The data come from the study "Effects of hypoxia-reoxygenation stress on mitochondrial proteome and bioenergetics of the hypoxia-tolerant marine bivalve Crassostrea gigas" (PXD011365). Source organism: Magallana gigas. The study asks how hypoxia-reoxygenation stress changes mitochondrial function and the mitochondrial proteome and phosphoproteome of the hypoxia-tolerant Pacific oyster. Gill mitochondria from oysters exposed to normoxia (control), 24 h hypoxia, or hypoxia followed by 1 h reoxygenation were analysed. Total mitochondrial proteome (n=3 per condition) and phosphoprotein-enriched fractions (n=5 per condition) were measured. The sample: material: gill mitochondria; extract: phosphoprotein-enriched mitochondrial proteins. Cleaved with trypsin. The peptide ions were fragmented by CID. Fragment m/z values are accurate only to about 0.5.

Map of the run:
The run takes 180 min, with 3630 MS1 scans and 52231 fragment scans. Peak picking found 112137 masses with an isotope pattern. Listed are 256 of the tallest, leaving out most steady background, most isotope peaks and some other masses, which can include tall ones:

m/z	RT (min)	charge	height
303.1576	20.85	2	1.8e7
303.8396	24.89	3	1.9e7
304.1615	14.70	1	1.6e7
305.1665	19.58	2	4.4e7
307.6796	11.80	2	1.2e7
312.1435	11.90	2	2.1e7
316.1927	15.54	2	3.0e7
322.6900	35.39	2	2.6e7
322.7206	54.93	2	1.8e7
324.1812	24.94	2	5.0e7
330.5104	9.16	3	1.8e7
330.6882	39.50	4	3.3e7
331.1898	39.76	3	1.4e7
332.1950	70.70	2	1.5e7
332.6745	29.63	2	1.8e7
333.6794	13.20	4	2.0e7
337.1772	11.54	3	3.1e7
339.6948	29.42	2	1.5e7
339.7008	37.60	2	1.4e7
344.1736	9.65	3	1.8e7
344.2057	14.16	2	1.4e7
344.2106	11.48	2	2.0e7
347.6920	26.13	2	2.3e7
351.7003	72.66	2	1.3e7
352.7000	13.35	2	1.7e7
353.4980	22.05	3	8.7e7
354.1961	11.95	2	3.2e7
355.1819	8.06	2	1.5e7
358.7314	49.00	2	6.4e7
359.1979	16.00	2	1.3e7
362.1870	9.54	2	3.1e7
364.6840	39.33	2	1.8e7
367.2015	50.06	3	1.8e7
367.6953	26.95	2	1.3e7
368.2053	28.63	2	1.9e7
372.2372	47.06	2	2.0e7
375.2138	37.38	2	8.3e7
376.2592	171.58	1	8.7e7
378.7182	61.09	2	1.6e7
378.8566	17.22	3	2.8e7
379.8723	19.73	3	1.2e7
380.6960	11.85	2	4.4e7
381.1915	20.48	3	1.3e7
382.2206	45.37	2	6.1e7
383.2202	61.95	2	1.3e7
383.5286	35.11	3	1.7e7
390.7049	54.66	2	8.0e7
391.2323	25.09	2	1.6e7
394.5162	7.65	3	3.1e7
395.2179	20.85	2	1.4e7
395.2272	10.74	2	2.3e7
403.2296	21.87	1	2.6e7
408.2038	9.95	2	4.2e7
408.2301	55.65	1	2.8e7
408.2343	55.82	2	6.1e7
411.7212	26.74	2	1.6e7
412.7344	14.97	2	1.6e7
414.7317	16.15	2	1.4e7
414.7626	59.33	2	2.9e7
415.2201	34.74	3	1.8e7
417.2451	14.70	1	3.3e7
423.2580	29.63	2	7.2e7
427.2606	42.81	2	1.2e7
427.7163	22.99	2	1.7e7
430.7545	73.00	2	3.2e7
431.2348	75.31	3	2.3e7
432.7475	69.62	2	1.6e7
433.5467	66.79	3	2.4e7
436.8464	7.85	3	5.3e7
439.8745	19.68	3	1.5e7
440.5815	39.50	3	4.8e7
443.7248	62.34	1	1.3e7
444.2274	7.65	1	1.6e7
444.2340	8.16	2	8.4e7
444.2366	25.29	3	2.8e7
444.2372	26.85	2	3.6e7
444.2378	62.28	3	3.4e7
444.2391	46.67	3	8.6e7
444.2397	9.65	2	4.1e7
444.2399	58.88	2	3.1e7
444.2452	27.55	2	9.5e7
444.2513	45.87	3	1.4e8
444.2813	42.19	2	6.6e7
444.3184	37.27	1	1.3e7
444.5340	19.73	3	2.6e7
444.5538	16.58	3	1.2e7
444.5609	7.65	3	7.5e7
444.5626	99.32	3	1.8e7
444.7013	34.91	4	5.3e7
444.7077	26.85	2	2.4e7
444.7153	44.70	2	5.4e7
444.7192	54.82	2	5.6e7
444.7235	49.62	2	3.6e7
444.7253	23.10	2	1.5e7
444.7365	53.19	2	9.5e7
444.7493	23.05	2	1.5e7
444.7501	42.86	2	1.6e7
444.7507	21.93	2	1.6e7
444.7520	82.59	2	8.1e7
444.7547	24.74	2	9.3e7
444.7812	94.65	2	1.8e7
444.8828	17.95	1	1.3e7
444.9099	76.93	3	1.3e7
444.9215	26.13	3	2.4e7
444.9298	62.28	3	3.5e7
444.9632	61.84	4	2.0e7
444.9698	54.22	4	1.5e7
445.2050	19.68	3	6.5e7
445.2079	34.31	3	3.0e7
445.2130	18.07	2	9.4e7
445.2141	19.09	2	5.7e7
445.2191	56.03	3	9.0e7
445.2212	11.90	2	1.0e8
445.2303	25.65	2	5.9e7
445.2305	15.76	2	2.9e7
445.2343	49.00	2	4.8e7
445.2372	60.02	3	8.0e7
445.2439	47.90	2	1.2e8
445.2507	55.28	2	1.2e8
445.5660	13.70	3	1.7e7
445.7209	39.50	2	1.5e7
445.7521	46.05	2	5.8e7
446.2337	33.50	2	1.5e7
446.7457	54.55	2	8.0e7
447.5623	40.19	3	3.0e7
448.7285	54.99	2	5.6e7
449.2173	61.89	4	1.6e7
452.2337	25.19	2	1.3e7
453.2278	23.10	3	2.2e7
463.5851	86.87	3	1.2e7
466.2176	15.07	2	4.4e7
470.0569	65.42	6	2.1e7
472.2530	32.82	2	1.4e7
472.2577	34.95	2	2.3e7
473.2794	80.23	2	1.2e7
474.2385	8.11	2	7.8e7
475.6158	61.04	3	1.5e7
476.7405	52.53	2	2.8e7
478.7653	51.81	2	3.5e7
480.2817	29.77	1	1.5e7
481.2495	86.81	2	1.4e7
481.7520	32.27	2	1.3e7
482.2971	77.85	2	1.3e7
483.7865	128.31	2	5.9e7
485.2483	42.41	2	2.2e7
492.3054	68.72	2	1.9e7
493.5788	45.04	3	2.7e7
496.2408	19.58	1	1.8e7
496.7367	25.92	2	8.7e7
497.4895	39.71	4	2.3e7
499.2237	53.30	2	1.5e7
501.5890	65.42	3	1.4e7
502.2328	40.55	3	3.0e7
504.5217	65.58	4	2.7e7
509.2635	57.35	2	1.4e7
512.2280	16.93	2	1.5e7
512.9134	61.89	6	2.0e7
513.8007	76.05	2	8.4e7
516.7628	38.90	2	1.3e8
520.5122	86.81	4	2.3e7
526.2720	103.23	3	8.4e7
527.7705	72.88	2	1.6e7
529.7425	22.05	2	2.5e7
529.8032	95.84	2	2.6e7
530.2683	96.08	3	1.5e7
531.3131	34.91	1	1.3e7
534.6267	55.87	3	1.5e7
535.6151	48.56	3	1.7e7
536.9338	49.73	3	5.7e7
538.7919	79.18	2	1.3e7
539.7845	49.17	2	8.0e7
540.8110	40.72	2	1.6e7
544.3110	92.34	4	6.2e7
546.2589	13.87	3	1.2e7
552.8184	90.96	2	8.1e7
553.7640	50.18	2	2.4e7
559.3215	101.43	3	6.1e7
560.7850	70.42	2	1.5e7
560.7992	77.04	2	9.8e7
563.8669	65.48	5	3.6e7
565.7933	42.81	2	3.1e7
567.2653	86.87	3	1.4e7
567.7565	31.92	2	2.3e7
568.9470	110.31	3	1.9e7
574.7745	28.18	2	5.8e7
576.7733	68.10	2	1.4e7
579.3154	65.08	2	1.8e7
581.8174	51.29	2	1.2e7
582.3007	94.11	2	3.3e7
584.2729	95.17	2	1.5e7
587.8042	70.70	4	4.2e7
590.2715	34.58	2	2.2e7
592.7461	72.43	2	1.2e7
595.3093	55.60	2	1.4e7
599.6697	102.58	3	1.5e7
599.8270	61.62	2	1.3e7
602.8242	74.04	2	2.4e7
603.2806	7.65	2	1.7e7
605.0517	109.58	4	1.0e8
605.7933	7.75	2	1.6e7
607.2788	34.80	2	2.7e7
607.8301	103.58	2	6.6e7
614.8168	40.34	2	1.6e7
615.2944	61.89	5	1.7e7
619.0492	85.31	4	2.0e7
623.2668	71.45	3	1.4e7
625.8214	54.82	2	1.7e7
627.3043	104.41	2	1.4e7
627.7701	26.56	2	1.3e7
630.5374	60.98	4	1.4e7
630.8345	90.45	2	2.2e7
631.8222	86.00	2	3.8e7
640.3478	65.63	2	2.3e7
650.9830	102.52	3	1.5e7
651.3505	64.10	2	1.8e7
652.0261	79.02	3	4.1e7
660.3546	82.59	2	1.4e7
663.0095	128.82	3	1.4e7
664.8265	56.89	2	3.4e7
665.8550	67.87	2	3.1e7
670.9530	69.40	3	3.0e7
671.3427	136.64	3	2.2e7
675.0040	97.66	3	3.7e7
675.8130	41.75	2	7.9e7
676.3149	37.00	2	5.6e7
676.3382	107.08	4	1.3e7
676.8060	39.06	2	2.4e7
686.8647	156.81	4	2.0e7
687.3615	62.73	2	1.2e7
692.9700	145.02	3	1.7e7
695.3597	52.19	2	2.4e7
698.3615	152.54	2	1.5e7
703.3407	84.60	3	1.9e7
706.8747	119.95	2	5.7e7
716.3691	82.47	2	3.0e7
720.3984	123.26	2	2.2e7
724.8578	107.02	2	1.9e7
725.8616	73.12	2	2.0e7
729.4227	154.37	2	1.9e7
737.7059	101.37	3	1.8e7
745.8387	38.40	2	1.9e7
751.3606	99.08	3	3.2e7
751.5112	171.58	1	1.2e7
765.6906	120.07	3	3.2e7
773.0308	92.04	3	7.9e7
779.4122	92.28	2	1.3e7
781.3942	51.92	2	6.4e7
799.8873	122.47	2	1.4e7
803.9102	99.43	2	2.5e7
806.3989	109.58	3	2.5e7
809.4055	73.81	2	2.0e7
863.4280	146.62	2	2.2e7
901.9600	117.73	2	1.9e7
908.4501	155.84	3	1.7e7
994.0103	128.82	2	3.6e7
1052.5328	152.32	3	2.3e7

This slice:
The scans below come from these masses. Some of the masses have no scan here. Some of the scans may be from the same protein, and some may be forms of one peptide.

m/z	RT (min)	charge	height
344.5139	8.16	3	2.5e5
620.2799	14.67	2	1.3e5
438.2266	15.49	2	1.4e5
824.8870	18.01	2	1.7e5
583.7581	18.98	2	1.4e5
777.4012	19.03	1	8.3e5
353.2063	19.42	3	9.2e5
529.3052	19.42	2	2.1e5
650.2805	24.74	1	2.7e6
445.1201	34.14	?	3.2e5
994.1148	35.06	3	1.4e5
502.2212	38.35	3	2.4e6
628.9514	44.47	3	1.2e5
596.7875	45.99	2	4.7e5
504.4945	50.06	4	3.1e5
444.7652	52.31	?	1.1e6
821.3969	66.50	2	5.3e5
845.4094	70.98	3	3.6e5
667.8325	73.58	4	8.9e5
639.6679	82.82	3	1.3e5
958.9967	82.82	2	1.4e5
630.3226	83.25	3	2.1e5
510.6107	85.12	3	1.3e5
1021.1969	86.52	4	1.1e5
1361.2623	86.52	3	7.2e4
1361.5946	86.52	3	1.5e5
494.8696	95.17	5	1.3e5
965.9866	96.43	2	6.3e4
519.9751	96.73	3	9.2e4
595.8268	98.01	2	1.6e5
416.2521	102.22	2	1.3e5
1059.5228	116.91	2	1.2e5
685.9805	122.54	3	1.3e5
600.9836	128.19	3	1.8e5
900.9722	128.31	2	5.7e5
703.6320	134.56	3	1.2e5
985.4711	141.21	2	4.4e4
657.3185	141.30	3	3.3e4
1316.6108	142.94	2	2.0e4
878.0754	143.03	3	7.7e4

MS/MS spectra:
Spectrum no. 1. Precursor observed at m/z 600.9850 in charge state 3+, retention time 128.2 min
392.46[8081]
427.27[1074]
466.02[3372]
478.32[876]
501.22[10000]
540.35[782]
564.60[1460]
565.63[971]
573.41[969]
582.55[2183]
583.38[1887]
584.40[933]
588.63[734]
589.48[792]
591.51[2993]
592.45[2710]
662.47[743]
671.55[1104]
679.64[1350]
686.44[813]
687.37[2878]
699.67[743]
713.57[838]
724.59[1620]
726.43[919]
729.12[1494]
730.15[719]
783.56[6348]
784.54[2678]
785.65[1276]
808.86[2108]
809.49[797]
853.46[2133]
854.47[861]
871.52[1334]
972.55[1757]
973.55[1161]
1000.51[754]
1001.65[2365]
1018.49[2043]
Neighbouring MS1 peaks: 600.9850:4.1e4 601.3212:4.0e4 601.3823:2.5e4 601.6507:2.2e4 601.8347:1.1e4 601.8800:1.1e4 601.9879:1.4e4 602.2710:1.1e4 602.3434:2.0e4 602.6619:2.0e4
Assignment: ALADANDLSFPLEPLSK 0.90
From: Cyclin-like domain-containing protein (A0A8W8KX17, Magallana gigas)
Matched peaks: 392.46 y_7++ or b_8++, 427.27 y_4-NH3 or b_9-H2O++, 466.02 y_8++, 573.41 y_5, 671.55 b_7 or y_12-H2O++, 679.64 b_13++, 686.44 y_6, 783.56 y_7, 808.86 y_15++, 853.46 b_9-H2O, 854.47 b_9-H2O M+1, 871.52 b_9, 1018.49 b_10

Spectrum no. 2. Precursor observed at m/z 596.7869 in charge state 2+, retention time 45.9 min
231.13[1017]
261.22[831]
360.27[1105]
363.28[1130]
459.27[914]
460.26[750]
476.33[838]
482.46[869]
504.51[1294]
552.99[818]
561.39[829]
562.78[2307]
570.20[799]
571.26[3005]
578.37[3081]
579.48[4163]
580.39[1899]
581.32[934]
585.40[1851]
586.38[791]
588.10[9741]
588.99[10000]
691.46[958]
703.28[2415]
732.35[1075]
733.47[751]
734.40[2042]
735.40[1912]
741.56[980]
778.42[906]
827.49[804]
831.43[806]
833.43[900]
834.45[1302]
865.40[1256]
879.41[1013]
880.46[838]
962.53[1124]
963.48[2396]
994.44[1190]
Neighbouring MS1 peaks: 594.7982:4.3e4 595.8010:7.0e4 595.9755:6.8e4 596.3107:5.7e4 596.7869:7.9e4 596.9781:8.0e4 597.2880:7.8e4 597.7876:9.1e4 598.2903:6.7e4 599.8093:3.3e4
Assignment: TEEVEELSTR 0.99
From: Mitochondria-eating protein C-terminal domain-containing protein (CGI_10002917, K1QK25, Magallana gigas)
Matched peaks: 231.13 b_2, 360.27 b_3, 363.28 y_3, 459.27 b_4, 476.33 y_4, 570.20 b_5-H2O, 588.10 precursor-H2O++, 734.40 y_6, 833.43 y_7, 962.53 y_8

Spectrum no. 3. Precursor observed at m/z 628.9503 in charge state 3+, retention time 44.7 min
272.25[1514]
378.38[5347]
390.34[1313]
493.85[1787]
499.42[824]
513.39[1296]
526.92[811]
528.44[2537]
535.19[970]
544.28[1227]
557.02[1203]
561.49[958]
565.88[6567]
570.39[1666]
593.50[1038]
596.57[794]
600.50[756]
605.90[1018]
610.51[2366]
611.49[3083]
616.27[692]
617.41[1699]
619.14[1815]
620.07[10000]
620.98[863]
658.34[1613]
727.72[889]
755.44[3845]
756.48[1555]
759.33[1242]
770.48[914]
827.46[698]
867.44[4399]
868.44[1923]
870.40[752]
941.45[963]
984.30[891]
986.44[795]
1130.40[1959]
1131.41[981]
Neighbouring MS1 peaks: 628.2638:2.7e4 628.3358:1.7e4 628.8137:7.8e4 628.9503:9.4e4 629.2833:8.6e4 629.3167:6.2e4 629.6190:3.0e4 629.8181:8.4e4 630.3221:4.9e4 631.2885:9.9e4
Assignment: YEKDMANYDPPAGGATGK 0.60
From: High mobility group protein DSP1 (CGI_10023724, K1RFU8, Magallana gigas), if the peptide is right
Matched peaks: 378.38 y_9++, 544.28 y_7-NH3, 561.49 y_7, 565.88 b_9++, 658.34 y_8, 755.44 y_9 or b_14++, 870.40 y_10, 1130.40 b_9, 1131.41 b_9 M+1

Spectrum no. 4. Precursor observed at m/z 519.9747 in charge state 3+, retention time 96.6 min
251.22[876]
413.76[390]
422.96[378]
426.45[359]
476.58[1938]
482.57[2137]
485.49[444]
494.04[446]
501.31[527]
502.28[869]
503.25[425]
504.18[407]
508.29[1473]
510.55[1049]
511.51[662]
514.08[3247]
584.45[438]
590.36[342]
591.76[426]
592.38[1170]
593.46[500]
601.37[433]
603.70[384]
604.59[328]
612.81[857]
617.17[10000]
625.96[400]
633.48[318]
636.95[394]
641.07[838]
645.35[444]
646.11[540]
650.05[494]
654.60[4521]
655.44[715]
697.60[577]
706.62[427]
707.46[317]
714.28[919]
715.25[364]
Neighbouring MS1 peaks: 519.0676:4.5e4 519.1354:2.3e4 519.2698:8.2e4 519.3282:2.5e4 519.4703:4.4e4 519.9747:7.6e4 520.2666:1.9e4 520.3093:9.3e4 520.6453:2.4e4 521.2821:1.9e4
Assignment: IHTLIEHLNNILK 0.99
From: Stress response protein nhaX (CGI_10007955, K1Q3W7, Magallana gigas)
Matched peaks: 251.22 b_2, 426.45 y_7++, 482.57 y_12+++ or y_8-NH3++, 514.08 precursor-H2O+++, 601.37 y_5, 641.07 b_11-H2O++, 650.05 b_11++, 654.60 y_11++, 714.28 y_6 or y_12-H2O++

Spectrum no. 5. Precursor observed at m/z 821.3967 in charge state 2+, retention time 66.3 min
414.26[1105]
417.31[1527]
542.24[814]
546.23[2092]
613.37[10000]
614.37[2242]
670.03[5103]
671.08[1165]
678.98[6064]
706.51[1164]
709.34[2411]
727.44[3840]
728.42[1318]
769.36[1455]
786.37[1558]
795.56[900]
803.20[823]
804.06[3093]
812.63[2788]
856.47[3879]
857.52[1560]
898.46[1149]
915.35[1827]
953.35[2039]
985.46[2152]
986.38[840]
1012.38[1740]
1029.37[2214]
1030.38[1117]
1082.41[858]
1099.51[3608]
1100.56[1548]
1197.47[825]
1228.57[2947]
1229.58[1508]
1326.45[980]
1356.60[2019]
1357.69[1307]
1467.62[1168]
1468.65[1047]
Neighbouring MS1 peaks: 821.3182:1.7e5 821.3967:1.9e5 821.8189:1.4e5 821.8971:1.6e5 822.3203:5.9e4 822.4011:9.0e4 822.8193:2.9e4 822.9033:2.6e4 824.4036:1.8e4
Assignment: WVQENEENPELVR 0.99
From: Enoyl-[acyl-carrier-protein] reductase, mitochondrial (A0A8W8JBB1, Magallana gigas)
Matched peaks: 414.26 b_3, 613.37 y_5, 614.37 y_5 M+1, 670.03 y_11-H2O++, 678.98 y_11++, 709.34 y_6-H2O, 727.44 y_6, 728.42 y_6 M+1, 769.36 b_6-NH3, 786.37 b_6, 812.63 precursor-H2O++, 856.47 y_7, 857.52 y_7 M+1, 915.35 b_7, 985.46 y_8, 986.38 y_8 M+1, 1012.38 b_8-NH3, 1029.37 b_8, 1030.38 b_8 M+1, 1082.41 y_9-NH3, 1099.51 y_9, 1100.56 y_9 M+1, 1228.57 y_10, 1229.58 y_10 M+1, 1356.60 y_11, 1357.69 y_11 M+1, 1467.62 b_12, 1468.65 b_12 M+1

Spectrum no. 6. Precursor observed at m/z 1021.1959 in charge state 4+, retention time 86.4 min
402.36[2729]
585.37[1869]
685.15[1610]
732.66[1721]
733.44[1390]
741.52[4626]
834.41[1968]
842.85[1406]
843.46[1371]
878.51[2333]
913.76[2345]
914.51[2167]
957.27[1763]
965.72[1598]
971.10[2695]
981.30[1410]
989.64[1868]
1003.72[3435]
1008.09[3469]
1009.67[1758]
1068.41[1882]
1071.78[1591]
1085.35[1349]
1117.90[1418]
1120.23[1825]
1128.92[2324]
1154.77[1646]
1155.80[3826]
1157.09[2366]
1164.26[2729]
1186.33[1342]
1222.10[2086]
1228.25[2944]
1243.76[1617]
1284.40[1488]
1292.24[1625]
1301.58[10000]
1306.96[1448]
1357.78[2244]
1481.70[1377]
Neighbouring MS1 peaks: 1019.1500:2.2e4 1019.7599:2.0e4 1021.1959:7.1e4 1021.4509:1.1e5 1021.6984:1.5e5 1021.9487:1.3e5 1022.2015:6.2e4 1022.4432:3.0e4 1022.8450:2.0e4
Assignment: KVEVEPEEVDDVDNSAASDLTDNEPSQTSMTDSEPSSK 0.90
From: LEM domain-containing protein (A0A8W8LRI5, Magallana gigas)
Matched peaks: 585.37 b_5, 685.15 b_12++, 741.52 y_14++, 842.85 b_15++, 878.51 b_16++, 971.10 y_18++, 981.30 y_9, 1068.41 y_10, 1071.78 b_20++, 1085.35 y_20++, 1128.92 y_21++, 1154.77 b_10, 1164.26 y_22++, 1292.24 b_24-H2O++, 1357.78 y_26++, 1481.70 y_14

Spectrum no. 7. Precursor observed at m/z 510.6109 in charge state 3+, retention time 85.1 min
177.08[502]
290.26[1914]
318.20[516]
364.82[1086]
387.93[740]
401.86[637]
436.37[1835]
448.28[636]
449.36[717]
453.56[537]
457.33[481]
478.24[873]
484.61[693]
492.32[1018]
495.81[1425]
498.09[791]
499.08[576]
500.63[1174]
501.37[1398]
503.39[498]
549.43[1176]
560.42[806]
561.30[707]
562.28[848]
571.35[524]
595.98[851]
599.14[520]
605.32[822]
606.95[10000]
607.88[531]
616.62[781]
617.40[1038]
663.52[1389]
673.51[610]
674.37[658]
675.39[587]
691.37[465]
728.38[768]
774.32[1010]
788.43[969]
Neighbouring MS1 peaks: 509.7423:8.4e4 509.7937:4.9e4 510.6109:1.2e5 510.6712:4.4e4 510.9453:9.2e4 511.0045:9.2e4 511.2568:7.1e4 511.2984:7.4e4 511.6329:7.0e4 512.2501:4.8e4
Assignment: no reliable match

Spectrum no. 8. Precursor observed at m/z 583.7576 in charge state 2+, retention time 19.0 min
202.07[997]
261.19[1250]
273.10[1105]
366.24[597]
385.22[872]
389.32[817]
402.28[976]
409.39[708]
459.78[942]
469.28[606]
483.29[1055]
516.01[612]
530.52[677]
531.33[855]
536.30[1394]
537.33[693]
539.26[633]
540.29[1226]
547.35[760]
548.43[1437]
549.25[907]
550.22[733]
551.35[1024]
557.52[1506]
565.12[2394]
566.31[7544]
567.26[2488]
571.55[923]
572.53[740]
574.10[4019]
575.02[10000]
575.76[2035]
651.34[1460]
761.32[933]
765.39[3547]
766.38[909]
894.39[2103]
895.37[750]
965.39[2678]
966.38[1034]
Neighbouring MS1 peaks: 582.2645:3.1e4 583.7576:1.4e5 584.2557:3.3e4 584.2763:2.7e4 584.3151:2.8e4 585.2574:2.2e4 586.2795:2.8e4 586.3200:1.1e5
Assignment: SNAENDFQNK 0.99
From: Cholecystokinin receptor (CGI_10019611, K1PWJ3, Magallana gigas)
Matched peaks: 202.07 b_2, 261.19 y_2, 273.10 b_3, 385.22 b_4-NH3, 389.32 y_3, 402.28 b_4, 483.29 y_8++, 536.30 y_4, 540.29 y_9++, 575.02 precursor-H2O++, 651.34 y_5, 761.32 b_7-NH3, 765.39 y_6, 766.38 y_6 M+1, 894.39 y_7, 895.37 y_7 M+1, 965.39 y_8, 966.38 y_8 M+1

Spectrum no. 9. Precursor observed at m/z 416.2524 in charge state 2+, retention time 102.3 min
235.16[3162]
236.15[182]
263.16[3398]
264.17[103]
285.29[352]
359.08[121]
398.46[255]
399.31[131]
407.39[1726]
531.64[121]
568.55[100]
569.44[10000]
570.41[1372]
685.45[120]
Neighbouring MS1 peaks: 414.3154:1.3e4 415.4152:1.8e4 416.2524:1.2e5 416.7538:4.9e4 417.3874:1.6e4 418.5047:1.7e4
Assignment: DFPLLVK 0.95
From: MRH domain-containing protein (A0A8W8MTF9, Magallana gigas)
Matched peaks: 235.16 a_2, 263.16 b_2, 285.29 y_5++, 407.39 precursor-H2O++, 569.44 y_5, 570.41 y_5 M+1, 685.45 b_6

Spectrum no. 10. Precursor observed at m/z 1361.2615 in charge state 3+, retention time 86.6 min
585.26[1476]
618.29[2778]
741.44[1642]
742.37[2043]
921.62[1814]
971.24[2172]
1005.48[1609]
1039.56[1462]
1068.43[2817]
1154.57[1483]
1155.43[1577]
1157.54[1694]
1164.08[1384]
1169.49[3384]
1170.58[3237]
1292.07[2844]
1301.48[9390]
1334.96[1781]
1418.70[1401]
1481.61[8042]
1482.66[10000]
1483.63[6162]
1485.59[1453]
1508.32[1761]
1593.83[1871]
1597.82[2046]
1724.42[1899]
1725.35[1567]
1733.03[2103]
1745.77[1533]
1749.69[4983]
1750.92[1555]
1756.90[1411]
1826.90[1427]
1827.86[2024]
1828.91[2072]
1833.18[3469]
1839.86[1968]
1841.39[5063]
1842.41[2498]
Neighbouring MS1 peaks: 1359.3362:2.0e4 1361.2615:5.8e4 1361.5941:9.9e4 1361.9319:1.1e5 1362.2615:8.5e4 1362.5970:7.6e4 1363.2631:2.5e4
Same neutral mass as scan 6, in a different charge state and at about the same time. Shared peaks include that scan's b_5, b_10, y_10, y_14, y_14++ and y_22++.
Assignment: KVEVEPEEVDDVDNSAASDLTDNEPSQTSMTDSEPSSK 0.90
From: LEM domain-containing protein (A0A8W8LRI5, Magallana gigas)
Matched peaks: 585.26 b_5, 741.44 y_14++, 742.37 b_13++, 1039.56 b_9, 1068.43 y_10, 1154.57 b_10, 1155.43 y_22-NH3++ or y_22-H2O++, 1164.08 y_22++, 1169.49 y_11, 1301.48 b_24++, 1481.61 y_14, 1597.82 b_14, 1749.69 y_33++, 1826.90 b_17, 1833.18 b_34++, 1839.86 y_17

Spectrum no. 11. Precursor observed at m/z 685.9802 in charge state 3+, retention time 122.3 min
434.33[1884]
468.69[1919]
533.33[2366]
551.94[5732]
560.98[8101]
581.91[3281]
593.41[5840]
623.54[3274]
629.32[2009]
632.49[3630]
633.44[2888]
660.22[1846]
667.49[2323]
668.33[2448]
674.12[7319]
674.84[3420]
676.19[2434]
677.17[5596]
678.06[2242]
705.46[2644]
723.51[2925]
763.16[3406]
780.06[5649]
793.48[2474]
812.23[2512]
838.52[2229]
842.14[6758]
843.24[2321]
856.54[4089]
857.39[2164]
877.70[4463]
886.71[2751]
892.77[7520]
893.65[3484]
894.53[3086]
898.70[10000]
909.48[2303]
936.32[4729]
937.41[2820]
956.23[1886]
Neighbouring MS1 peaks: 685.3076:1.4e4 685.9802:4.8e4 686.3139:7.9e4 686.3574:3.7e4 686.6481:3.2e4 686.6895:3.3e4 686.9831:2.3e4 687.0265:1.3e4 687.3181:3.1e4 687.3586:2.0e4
Assignment: MSC(cam)GHFTDPETLFVWTK 0.90
From: Uncharacterized protein (A0A8W8JFU6, Magallana gigas)
Matched peaks: 434.33 y_3, 468.69 b_8++, 533.33 y_4, 560.98 y_9++, 581.91 b_10++, 632.49 b_11++, 793.48 y_6, 812.23 b_14++, 936.32 b_8, 937.41 b_8 M+1

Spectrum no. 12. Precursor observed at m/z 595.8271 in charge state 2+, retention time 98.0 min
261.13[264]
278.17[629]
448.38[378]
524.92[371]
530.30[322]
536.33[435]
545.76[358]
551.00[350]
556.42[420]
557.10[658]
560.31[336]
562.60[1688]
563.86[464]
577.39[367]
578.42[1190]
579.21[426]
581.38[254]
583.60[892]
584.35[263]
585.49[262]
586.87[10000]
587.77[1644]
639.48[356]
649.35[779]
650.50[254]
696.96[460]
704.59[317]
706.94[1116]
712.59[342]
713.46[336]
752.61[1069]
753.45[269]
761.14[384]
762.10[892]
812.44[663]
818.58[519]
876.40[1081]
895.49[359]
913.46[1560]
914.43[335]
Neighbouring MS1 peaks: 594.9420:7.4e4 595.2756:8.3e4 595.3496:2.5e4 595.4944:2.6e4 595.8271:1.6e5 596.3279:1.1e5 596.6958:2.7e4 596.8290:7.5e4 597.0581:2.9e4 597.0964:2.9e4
Assignment: YNTYIYLLK 0.99
From: PH and SEC7 domain-containing protein 3 (A0A8W8JTC0, Magallana gigas)
Matched peaks: 261.13 b_2-NH3, 278.17 b_2, 536.33 y_4, 586.87 precursor-H2O++, 649.35 y_5, 650.50 y_5 M+1, 812.44 y_6, 895.49 y_7-H2O, 913.46 y_7 or b_7-H2O

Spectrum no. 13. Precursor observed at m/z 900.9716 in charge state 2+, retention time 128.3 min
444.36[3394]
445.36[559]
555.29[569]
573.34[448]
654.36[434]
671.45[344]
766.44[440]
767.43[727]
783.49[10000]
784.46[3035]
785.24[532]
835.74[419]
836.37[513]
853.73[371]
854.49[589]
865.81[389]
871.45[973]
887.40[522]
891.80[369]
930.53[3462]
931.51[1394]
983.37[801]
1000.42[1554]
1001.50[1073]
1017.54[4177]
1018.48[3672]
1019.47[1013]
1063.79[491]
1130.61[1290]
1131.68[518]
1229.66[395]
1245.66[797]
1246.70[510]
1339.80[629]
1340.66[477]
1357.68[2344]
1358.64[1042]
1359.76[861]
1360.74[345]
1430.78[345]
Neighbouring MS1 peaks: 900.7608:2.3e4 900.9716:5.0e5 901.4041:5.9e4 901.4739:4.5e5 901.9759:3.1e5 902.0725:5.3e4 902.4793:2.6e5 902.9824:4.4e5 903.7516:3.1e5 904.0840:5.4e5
The same neutral mass as scan 1, in a different charge state and at about the same time. Shared peaks include that scan's b_9, y_5 and y_7.
Assignment: ALADANDLSFPLEPLSK 0.99
From: Cyclin-like domain-containing protein (A0A8W8KX17, Magallana gigas)
Matched peaks: 444.36 y_4, 445.36 y_4 M+1, 555.29 y_5-H2O, 573.34 y_5, 654.36 b_7-NH3, 767.43 b_8-NH3, 783.49 y_7, 854.49 b_9-NH3, 871.45 b_9, 930.53 y_8, 931.51 y_8 M+1, 1000.42 b_10-H2O, 1017.54 y_9, 1130.61 y_10, 1131.68 y_10 M+1, 1245.66 y_11, 1246.70 y_11 M+1, 1339.80 b_13-H2O, 1357.68 b_13, 1358.64 b_13 M+1, 1359.76 y_12, 1360.74 y_12 M+1, 1430.78 y_13

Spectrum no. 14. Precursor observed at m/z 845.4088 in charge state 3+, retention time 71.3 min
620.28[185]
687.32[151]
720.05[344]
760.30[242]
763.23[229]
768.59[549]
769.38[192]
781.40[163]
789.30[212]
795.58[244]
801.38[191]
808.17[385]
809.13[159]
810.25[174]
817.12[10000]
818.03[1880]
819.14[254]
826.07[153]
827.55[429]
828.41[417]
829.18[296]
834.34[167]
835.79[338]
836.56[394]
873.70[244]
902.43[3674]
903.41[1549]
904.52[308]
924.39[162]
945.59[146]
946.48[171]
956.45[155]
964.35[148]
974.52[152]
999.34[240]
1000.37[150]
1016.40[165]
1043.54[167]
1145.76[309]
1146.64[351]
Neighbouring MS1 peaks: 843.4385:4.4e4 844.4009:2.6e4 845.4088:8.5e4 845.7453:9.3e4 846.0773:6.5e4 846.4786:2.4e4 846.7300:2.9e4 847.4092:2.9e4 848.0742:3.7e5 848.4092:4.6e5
Assignment: TGKDEEEIPPPPVEAEEVNTEPK 0.90
From: Uncharacterized protein (A0A8W8HNG4, Magallana gigas)
Matched peaks: 720.05 y_13++, 768.59 y_14++, 789.30 b_7, 795.58 b_15++, 817.12 y_15++, 873.70 y_16++, 902.43 b_8, 903.41 b_8 M+1

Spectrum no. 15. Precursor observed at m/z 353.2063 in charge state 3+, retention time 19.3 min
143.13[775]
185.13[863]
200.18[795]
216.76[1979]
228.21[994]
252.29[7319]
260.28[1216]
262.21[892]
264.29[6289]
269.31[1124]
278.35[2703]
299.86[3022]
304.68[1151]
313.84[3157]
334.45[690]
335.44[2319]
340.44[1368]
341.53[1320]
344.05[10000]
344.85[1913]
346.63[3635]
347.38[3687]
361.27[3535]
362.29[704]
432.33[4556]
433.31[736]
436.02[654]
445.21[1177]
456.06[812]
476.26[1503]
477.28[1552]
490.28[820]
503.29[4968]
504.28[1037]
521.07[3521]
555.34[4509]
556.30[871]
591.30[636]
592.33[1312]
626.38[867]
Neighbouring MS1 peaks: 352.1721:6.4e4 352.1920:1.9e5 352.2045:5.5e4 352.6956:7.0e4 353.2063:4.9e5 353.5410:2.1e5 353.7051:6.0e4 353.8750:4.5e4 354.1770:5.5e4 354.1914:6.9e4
Assignment: LREGVAAVDK 0.95
From: LEM domain-containing protein (A0A8W8LRI5, Magallana gigas)
Matched peaks: 200.18 b_3++, 216.76 y_4++, 252.29 y_5++, 262.21 y_2, 269.31 b_5-H2O++, 278.35 b_5++, 313.84 b_6++, 340.44 b_7-H2O++, 347.38 precursor-H2O+++, 361.27 y_3, 362.29 y_3 M+1, 432.33 y_4, 433.31 y_4 M+1, 503.29 y_5, 504.28 y_5 M+1, 555.34 b_5, 556.30 b_5 M+1, 626.38 b_6

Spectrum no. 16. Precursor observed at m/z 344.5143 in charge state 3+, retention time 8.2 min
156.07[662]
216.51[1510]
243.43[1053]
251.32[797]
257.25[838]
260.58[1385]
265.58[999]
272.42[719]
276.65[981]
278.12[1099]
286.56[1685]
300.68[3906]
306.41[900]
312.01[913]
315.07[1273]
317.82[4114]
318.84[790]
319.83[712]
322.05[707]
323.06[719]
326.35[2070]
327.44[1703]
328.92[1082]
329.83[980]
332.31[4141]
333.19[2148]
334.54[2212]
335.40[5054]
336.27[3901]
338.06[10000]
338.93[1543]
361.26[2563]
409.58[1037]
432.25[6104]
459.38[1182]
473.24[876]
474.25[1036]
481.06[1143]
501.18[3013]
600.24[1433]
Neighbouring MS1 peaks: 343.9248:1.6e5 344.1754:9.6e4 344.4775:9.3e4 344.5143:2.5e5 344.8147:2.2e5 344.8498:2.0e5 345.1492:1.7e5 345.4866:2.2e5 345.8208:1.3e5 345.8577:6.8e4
Assignment: KEDQVAVDK 0.55
From: Large ribosomal subunit protein eL6 (A0A8W8KGA0, Magallana gigas), if the peptide is right
Matched peaks: 216.51 y_4++, 251.32 b_4++, 300.68 b_5++, 361.26 y_3, 432.25 y_4, 501.18 b_4, 600.24 b_5

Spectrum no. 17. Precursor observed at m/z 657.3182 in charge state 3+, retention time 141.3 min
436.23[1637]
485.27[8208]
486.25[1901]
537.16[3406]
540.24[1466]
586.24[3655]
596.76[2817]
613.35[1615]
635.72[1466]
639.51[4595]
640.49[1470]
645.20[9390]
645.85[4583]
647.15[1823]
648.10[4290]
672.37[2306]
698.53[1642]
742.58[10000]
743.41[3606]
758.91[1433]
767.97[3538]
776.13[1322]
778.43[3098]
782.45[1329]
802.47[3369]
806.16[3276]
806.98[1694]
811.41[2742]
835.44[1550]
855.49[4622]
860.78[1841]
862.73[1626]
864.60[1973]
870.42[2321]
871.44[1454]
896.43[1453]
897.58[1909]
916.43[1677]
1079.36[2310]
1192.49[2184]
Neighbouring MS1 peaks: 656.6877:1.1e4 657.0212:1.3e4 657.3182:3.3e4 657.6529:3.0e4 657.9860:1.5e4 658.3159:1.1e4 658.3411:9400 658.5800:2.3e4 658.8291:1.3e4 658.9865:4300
Assignment: LETADWAEYLIQTSDSK 0.90
From: PH and SEC7 domain-containing protein 3 (A0A8W8JTC0, Magallana gigas)
Matched peaks: 436.23 y_4, 537.16 y_5, 540.24 b_9++, 596.76 b_10++, 647.15 y_6-H2O, 758.91 b_13-H2O++, 767.97 b_13++, 778.43 y_7 or y_13++, 802.47 b_14-H2O++, 811.41 b_14++, 864.60 y_15++, 916.43 b_8, 1079.36 b_9, 1192.49 b_10

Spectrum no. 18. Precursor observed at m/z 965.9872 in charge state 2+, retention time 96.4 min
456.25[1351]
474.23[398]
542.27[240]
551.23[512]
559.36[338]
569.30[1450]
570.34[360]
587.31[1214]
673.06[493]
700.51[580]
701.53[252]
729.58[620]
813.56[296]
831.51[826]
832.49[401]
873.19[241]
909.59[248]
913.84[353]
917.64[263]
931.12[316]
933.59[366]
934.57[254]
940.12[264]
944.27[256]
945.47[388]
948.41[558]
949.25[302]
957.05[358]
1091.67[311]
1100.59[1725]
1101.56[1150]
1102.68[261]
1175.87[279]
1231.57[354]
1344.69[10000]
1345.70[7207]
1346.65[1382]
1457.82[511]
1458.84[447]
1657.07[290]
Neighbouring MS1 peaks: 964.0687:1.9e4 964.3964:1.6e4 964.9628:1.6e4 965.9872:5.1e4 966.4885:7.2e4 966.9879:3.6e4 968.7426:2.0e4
Assignment: SVSAEIPFPSSEPEVVEK 0.90
From: Hydroxyproline dehydrogenase (CGI_10016086, K1QMZ3, Magallana gigas)
Matched peaks: 456.25 b_5-H2O, 559.36 a_6, 569.30 b_6-H2O, 587.31 b_6, 673.06 y_12++, 700.51 y_6, 701.53 y_6 M+1, 729.58 y_13++, 813.56 b_8-H2O, 831.51 b_8, 832.49 b_8 M+1, 873.19 y_16++, 957.05 precursor-H2O++, 1100.59 y_10, 1101.56 y_10 M+1, 1231.57 b_12, 1344.69 y_12, 1345.70 y_12 M+1

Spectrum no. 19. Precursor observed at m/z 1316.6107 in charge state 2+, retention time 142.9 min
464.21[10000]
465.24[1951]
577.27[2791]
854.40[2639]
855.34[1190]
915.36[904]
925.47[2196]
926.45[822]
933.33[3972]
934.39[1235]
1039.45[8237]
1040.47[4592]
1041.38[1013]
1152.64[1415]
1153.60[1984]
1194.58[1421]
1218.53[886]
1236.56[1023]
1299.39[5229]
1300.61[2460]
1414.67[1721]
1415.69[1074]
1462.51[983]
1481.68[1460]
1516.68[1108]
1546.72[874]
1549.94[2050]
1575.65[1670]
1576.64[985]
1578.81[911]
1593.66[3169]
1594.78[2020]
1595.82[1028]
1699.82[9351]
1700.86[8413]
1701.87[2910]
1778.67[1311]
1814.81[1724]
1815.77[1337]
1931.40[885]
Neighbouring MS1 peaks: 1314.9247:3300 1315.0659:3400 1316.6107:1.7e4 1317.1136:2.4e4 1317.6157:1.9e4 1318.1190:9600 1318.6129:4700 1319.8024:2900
Assignment: LMLTEDDDPSTDFINANYLPGYK 0.99
From: protein-tyrosine-phosphatase (A0A8W8J6W9, Magallana gigas)
Matched peaks: 464.21 y_4, 465.24 y_4 M+1, 577.27 y_5, 854.40 y_7, 855.34 y_7 M+1, 915.36 b_8-H2O, 925.47 y_8, 926.45 y_8 M+1, 933.33 b_8, 934.39 b_8 M+1, 1039.45 y_9, 1040.47 y_9 M+1, 1152.64 y_10, 1194.58 y_21++, 1218.53 b_11, 1299.39 y_11, 1414.67 y_12, 1415.69 y_12 M+1, 1462.51 b_13-H2O, 1575.65 b_14-H2O, 1576.64 b_14-H2O M+1, 1593.66 b_14, 1594.78 b_14 M+1, 1699.82 y_15, 1700.86 y_15 M+1, 1778.67 b_16, 1814.81 y_16, 1815.77 y_16 M+1

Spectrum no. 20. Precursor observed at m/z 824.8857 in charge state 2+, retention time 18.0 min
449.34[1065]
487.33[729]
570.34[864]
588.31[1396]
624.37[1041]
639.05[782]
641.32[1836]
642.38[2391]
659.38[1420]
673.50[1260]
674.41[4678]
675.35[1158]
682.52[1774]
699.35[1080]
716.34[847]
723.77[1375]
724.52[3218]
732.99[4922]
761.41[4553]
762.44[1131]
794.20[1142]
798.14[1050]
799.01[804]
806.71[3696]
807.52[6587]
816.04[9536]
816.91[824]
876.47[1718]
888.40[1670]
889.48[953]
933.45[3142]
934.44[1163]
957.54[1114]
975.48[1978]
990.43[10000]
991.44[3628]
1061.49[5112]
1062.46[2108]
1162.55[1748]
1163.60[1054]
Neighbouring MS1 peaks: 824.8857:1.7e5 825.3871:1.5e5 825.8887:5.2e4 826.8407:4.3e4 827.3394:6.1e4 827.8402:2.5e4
Assignment: AITSNTAGGDSPQSNTK 0.90
From: a variant or close relative of Tudor domain-containing protein 7 (CGI_10018436, K1QZD2, Magallana gigas)
Matched peaks: 449.34 y_4, 487.33 b_5, 570.34 b_6-H2O, 588.31 b_6, 639.05 y_13++, 641.32 b_7-H2O, 642.38 b_7-NH3, 659.38 b_7, 673.50 y_14-H2O++, 674.41 y_6, 675.35 y_6 M+1, 682.52 y_14++, 699.35 b_8-NH3, 716.34 b_8, 732.99 y_15++, 761.41 y_7, 762.44 y_7 M+1, 816.04 precursor-H2O++, 876.47 y_8, 888.40 b_10, 889.48 b_10 M+1, 933.45 y_9, 934.44 y_9 M+1, 957.54 b_11-H2O, 975.48 b_11, 990.43 y_10, 991.44 y_10 M+1, 1061.49 y_11, 1062.46 y_11 M+1, 1162.55 y_12, 1163.60 y_12 M+1

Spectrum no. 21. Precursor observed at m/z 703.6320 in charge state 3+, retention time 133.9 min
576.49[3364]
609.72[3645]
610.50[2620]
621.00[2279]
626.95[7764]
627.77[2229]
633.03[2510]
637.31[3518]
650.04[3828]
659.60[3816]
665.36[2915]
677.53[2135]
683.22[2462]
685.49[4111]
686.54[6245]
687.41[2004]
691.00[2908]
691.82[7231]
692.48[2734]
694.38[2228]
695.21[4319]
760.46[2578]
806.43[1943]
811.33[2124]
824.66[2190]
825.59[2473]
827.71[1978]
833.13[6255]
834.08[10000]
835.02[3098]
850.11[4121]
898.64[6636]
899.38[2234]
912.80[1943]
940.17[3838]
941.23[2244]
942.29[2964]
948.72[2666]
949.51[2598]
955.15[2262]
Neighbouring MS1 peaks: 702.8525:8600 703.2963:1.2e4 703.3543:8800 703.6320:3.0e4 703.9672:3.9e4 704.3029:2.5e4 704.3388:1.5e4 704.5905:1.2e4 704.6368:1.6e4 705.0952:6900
Assignment: unknown

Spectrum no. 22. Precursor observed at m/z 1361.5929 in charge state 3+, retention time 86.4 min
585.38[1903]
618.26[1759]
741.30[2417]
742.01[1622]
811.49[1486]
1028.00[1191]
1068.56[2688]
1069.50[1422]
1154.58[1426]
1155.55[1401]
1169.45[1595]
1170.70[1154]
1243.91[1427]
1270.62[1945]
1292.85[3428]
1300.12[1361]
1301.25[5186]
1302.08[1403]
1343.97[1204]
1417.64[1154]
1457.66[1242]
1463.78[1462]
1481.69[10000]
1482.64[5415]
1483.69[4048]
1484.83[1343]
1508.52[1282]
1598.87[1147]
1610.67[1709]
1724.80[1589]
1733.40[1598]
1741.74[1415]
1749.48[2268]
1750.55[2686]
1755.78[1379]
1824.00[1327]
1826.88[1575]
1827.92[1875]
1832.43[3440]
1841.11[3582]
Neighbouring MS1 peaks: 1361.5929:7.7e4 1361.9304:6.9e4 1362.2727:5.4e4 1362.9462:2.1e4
Assignment: KVEVEPEEVDDVDNSAASDLTDNEPSQTSMTDSEPSSK as its M+1 isotope 0.60 or KVEVEPEEVDDVDNSAASDLTDN(deam)EPSQTSMTDSEPSSK 0.15 or KVEVEPEEVDDVDN(deam)SAASDLTDNEPSQTSMTDSEPSSK 0.05
From: LEM domain-containing protein (A0A8W8LRI5, Magallana gigas), if the peptide is right
Matched peaks, assuming the first: 585.38 b_5, 741.30 y_14++, 811.49 b_7, 1068.56 y_10, 1069.50 y_10 M+1, 1154.58 b_10, 1169.45 y_11, 1300.12 y_25++, 1301.25 b_24++, 1481.69 y_14, 1482.64 y_14 M+1, 1610.67 y_15, 1724.80 y_16, 1749.48 y_33++, 1755.78 b_16, 1824.00 b_34-H2O++, 1826.88 b_17, 1827.92 b_17 M+1

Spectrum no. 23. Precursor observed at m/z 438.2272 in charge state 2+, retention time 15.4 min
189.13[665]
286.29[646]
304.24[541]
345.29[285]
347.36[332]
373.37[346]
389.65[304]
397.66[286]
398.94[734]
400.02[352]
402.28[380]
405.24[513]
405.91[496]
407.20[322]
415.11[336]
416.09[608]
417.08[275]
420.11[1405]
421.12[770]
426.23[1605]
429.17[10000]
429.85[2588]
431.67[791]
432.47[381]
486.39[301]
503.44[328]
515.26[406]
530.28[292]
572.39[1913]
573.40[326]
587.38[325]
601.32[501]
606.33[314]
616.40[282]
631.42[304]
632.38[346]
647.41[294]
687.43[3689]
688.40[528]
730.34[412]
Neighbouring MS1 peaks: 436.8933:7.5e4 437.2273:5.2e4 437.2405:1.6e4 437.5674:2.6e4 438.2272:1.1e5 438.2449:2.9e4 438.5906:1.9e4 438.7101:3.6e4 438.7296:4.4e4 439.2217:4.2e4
Assignment: STDPQSLK 0.90
From: Thymus-specific serine protease (CGI_10001430, K1P6P7, Magallana gigas)
Matched peaks: 189.13 b_2, 286.29 b_3-H2O, 304.24 b_3, 347.36 y_3, 429.17 precursor-H2O++, 572.39 y_5, 573.40 y_5 M+1, 616.40 b_6, 687.43 y_6, 688.40 y_6 M+1

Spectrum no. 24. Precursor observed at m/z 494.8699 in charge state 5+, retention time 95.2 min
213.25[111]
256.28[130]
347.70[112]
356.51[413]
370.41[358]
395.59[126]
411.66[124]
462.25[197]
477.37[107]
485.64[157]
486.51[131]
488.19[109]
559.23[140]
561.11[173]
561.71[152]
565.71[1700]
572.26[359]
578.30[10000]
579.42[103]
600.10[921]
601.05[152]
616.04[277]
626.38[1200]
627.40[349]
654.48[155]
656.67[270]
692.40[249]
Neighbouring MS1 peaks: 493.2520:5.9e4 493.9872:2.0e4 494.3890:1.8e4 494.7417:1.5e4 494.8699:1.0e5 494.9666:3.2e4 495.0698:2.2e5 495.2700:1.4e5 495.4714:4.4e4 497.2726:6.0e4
Assignment: no peptide assigned

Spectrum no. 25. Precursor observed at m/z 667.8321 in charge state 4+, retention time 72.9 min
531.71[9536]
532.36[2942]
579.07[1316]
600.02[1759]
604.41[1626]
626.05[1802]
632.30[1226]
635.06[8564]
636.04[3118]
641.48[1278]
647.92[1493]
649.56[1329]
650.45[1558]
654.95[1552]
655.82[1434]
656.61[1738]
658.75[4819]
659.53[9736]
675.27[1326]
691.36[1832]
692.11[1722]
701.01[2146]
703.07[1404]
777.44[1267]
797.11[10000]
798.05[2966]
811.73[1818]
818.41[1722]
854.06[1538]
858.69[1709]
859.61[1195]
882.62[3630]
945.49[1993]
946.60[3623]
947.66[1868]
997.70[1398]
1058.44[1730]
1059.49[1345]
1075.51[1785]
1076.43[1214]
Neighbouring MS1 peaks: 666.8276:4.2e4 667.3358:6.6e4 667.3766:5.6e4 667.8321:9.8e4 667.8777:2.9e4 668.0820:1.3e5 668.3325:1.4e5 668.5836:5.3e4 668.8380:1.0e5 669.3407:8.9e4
Assignment: FASQQLTEGNPNIADLSDTHRPTR 0.90
From: Mitochondria-eating protein C-terminal domain-containing protein (CGI_10002917, K1QK25, Magallana gigas)
Matched peaks: 531.71 y_14+++, 675.27 b_6, 691.36 y_12++, 701.01 b_13++, 797.11 y_14++, 854.06 y_15++, 882.62 y_16++ or y_7, 945.49 b_9-NH3, 997.70 y_18++, 1058.44 b_10-H2O, 1059.49 b_10-H2O M+1

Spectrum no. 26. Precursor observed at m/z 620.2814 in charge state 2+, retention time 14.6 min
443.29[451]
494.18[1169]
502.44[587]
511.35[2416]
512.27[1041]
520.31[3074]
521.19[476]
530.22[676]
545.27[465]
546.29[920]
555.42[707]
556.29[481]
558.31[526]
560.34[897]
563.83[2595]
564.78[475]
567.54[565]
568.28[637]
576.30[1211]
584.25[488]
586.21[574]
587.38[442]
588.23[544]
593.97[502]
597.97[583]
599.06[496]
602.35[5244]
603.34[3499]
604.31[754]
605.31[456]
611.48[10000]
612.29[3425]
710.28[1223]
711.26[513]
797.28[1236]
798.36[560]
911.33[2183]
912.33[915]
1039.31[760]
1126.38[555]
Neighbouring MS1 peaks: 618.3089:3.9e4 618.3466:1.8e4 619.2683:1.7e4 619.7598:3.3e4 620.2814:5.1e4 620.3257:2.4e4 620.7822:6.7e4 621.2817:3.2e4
Assignment: ISQNSSESMEK 0.99
From: Mitochondria-eating protein C-terminal domain-containing protein (CGI_10002917, K1QK25, Magallana gigas)
Matched peaks: 443.29 b_4, 494.18 y_4, 511.35 y_9-H2O++, 520.31 y_9++, 530.22 b_5, 563.83 y_10++, 611.48 precursor-H2O++, 710.28 y_6, 711.26 y_6 M+1, 797.28 y_7, 798.36 y_7 M+1, 911.33 y_8, 912.33 y_8 M+1, 1039.31 y_9, 1126.38 y_10

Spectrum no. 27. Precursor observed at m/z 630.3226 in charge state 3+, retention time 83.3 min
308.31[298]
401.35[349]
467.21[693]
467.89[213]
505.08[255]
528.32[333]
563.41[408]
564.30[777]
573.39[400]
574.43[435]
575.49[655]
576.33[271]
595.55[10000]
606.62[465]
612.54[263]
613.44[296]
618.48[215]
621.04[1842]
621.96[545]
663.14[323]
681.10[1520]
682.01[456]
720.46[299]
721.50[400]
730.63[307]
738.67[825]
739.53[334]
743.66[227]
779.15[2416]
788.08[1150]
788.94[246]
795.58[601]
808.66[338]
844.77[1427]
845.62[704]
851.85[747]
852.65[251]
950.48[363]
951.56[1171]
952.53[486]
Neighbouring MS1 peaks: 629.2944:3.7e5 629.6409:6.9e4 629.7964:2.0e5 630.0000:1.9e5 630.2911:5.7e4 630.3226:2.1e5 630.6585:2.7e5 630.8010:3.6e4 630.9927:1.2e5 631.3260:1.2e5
Assignment: no peptide assigned

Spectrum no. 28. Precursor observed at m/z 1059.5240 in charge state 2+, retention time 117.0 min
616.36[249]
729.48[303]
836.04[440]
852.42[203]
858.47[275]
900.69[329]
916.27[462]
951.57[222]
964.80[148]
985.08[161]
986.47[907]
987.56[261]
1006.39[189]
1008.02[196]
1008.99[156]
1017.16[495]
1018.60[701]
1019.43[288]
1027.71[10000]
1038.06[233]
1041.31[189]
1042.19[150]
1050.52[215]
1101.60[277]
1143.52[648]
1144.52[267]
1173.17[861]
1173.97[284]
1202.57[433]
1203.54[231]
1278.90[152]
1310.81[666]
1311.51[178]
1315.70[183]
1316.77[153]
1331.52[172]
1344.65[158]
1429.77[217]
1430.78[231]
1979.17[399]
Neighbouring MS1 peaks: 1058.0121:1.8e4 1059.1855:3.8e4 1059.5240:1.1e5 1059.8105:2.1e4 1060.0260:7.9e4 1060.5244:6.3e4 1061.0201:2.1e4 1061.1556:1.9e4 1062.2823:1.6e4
Assignment: (ac)-M(ox)EEIQNLTDKELAEQLR 0.99
From: LEM domain-containing protein (A0A8W8LRI5, Magallana gigas)
Matched peaks: 616.36 y_5, 729.48 y_6, 836.04 y_14++, 858.47 y_7, 900.69 y_15++, 916.27 b_7, 986.47 y_8, 987.56 y_8 M+1, 1050.52 precursor-H2O++, 1101.60 y_9, 1202.57 y_10, 1203.54 y_10 M+1, 1429.77 y_12, 1430.78 y_12 M+1

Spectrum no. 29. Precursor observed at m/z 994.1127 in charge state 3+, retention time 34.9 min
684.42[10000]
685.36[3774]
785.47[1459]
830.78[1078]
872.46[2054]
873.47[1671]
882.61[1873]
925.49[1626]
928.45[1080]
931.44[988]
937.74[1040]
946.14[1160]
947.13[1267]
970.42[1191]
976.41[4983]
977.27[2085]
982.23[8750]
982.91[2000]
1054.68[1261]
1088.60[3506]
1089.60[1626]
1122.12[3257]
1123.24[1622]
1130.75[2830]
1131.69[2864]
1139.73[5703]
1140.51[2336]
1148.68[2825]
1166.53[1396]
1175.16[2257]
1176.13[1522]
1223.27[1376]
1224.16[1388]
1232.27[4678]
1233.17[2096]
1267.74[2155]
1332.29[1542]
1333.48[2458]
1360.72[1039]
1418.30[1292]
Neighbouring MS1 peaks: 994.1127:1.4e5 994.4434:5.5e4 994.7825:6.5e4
Assignment: STQEANSQENETKDNSQTDSTPPTEIK as its M+1 isotope 0.75 or STQEAN(deam)SQENETKDNSQTDSTPPTEIK 0.05
From: Mitochondria-eating protein C-terminal domain-containing protein (CGI_10002917, K1QK25, Magallana gigas), if the peptide is right
Matched peaks, assuming the first: 684.42 y_6, 685.36 y_6 M+1, 785.47 y_7, 872.46 y_8, 882.61 b_16++, 931.44 y_25+++, 946.14 y_17++, 970.42 y_9-NH3, 1054.68 b_19++, 1088.60 y_10, 1131.69 y_20++, 1139.73 b_21-H2O++, 1148.68 b_21++, 1175.16 y_21++, 1223.27 y_22-H2O++, 1232.27 y_22++, 1267.74 y_23++, 1332.29 y_24++, 1360.72 b_25++

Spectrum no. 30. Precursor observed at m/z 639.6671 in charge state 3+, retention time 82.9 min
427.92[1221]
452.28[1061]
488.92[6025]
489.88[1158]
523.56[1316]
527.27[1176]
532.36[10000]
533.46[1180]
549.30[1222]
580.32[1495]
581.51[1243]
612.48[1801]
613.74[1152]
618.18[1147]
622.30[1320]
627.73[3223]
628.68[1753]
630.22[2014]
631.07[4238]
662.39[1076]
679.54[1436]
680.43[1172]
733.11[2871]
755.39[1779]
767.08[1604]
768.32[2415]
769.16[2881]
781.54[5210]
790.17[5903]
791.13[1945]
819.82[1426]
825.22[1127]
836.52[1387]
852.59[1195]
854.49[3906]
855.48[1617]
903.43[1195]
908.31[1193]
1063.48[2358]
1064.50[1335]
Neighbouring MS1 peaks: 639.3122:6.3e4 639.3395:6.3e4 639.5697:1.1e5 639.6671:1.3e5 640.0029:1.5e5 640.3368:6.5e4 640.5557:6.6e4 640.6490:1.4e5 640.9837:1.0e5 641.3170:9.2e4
Assignment: TIAVC(pam)PVVPASEVQYNR 0.70
From: Uncharacterized protein (A0A8W8HNG4, Magallana gigas), if the peptide is right
Matched peaks: 427.92 b_8++, 452.28 y_3, 532.36 y_9++, 580.32 y_4, 631.07 y_11++, 755.39 b_7, 767.08 y_13++, 836.52 b_8-H2O, 854.49 b_8, 855.48 b_8 M+1, 1063.48 y_9, 1064.50 y_9 M+1

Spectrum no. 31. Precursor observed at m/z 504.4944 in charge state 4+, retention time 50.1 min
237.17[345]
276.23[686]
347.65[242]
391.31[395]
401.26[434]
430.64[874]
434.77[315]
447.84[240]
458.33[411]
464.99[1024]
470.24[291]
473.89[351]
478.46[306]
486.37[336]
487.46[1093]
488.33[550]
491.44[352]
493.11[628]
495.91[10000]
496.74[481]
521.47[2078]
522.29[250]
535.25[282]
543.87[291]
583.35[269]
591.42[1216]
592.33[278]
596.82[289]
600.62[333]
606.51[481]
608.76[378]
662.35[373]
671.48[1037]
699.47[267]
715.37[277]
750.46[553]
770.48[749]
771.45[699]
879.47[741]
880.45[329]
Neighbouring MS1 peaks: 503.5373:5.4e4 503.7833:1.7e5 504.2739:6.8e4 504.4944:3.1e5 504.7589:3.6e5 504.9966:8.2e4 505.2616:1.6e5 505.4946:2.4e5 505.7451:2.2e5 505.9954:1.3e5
Assignment: TDKEDGDNVILTETAHEK 0.90
From: Uncharacterized protein (A0A8W8HNG4, Magallana gigas)
Matched peaks: 276.23 y_2, 464.99 y_8++, 487.46 b_9++, 521.47 y_9++

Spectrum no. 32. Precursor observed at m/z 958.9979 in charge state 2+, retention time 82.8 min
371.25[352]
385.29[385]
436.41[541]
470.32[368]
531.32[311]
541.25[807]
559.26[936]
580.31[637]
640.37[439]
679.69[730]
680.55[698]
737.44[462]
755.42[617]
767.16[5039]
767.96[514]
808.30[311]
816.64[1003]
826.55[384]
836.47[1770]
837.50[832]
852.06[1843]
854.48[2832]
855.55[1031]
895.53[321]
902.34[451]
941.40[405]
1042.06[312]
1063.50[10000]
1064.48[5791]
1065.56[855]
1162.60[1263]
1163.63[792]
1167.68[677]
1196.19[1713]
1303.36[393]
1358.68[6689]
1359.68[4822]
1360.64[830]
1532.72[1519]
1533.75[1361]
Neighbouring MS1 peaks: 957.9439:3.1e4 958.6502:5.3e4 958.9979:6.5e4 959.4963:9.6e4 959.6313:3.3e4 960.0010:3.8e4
Assignment: TIAVC(pam)PVVPASEVQYNR 0.90
From: Uncharacterized protein (A0A8W8HNG4, Magallana gigas)
Matched peaks: 385.29 b_4, 531.32 a_5, 541.25 b_5-H2O, 559.26 b_5, 580.31 y_4, 737.44 b_7-H2O, 755.42 b_7, 767.16 y_13++, 808.30 y_6, 816.64 y_14++, 826.55 a_8, 836.47 b_8-H2O, 837.50 b_8-H2O M+1, 852.06 y_15++, 854.48 b_8, 855.55 b_8 M+1, 895.53 y_7, 1063.50 y_9, 1064.48 y_9 M+1, 1162.60 y_10, 1163.63 y_10 M+1, 1358.68 y_12, 1359.68 y_12 M+1, 1532.72 y_13, 1533.75 y_13 M+1

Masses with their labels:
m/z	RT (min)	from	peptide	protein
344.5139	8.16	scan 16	KEDQVAVDK (uncertain)	Large ribosomal subunit protein eL6 (A0A8W8KGA0), if the peptide is right
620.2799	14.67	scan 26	ISQNSSESMEK	Mitochondria-eating protein C-terminal domain-containing protein (K1QK25)
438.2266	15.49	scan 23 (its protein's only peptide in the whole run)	STDPQSLK	Thymus-specific serine protease (K1P6P7) (rests on one peptide)
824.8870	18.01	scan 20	AITSNTAGGDSPQSNTK	a variant or close relative of Tudor domain-containing protein 7 (K1QZD2)
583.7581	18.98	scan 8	SNAENDFQNK	Cholecystokinin receptor (K1PWJ3)
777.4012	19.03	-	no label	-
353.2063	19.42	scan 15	LREGVAAVDK	LEM domain-containing protein (A0A8W8LRI5)
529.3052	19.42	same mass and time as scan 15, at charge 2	LREGVAAVDK	LEM domain-containing protein (A0A8W8LRI5)
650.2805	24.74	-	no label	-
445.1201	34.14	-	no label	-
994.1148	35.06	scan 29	STQEANSQENETKDNSQTDSTPPTEIK as its M+1 isotope (uncertain)	Mitochondria-eating protein C-terminal domain-containing protein (K1QK25), if the peptide is right
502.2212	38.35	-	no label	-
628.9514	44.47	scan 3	YEKDMANYDPPAGGATGK (uncertain)	High mobility group protein DSP1 (K1RFU8), if the peptide is right
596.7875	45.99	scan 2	TEEVEELSTR	Mitochondria-eating protein C-terminal domain-containing protein (K1QK25)
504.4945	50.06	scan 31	TDKEDGDNVILTETAHEK	Uncharacterized protein (A0A8W8HNG4)
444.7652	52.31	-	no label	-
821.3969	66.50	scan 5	WVQENEENPELVR	Enoyl-[acyl-carrier-protein] reductase, mitochondrial (A0A8W8JBB1)
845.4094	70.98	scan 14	TGKDEEEIPPPPVEAEEVNTEPK	Uncharacterized protein (A0A8W8HNG4)
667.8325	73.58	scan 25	FASQQLTEGNPNIADLSDTHRPTR	Mitochondria-eating protein C-terminal domain-containing protein (K1QK25)
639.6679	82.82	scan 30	TIAVC(pam)PVVPASEVQYNR (uncertain)	Uncharacterized protein (A0A8W8HNG4), if the peptide is right
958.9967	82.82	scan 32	TIAVC(pam)PVVPASEVQYNR	Uncharacterized protein (A0A8W8HNG4)
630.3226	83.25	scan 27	no label	-
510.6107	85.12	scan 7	no label	-
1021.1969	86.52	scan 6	KVEVEPEEVDDVDNSAASDLTDNEPSQTSMTDSEPSSK	LEM domain-containing protein (A0A8W8LRI5)
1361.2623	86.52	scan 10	KVEVEPEEVDDVDNSAASDLTDNEPSQTSMTDSEPSSK	LEM domain-containing protein (A0A8W8LRI5)
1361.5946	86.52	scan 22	KVEVEPEEVDDVDNSAASDLTDNEPSQTSMTDSEPSSK as its M+1 isotope (uncertain)	LEM domain-containing protein (A0A8W8LRI5), if the peptide is right
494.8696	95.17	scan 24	no label	-
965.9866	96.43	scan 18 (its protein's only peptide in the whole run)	SVSAEIPFPSSEPEVVEK	Hydroxyproline dehydrogenase (K1QMZ3) (rests on one peptide)
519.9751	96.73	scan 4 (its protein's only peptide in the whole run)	IHTLIEHLNNILK	Stress response protein nhaX (K1Q3W7) (rests on one peptide)
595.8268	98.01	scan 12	YNTYIYLLK	PH and SEC7 domain-containing protein 3 (A0A8W8JTC0)
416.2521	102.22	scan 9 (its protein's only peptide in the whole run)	DFPLLVK	MRH domain-containing protein (A0A8W8MTF9) (rests on one peptide)
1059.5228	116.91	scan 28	(ac)-M(ox)EEIQNLTDKELAEQLR	LEM domain-containing protein (A0A8W8LRI5)
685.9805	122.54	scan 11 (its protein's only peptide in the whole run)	MSC(cam)GHFTDPETLFVWTK	Uncharacterized protein (A0A8W8JFU6) (rests on one peptide)
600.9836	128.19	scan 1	ALADANDLSFPLEPLSK	Cyclin-like domain-containing protein (A0A8W8KX17)
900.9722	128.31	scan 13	ALADANDLSFPLEPLSK	Cyclin-like domain-containing protein (A0A8W8KX17)
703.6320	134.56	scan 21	no label	-
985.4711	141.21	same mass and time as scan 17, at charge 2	LETADWAEYLIQTSDSK	PH and SEC7 domain-containing protein 3 (A0A8W8JTC0)
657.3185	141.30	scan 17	LETADWAEYLIQTSDSK	PH and SEC7 domain-containing protein 3 (A0A8W8JTC0)
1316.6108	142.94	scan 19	LMLTEDDDPSTDFINANYLPGYK	protein-tyrosine-phosphatase (A0A8W8J6W9)
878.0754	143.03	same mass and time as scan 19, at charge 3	LMLTEDDDPSTDFINANYLPGYK	protein-tyrosine-phosphatase (A0A8W8J6W9)

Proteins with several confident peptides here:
- Scans 2, 25 and 26: 3 peptides of Mitochondria-eating protein C-terminal domain-containing protein (CGI_10002917, K1QK25, Magallana gigas). These scans cover residues 356-366, 733-742 and 746-769 of its 1220 residues. Scan 29 may belong here too.
- Scans 6, 10, 15 and 28: 3 peptides of LEM domain-containing protein (A0A8W8LRI5, Magallana gigas). These scans cover residues 1-17, 41-50 and 85-122 of its 164 residues. Scan 22 may belong here too.
- Scans 12 and 17: 2 peptides of PH and SEC7 domain-containing protein 3 (A0A8W8JTC0, Magallana gigas). These scans cover residues 622-638 and 735-743 of its 818 residues.
- Scans 14, 31 and 32: 3 peptides of Uncharacterized protein (A0A8W8HNG4, Magallana gigas). These scans cover residues 388-404, 458-475 and 480-502 of its 767 residues. Scan 30 may belong here too.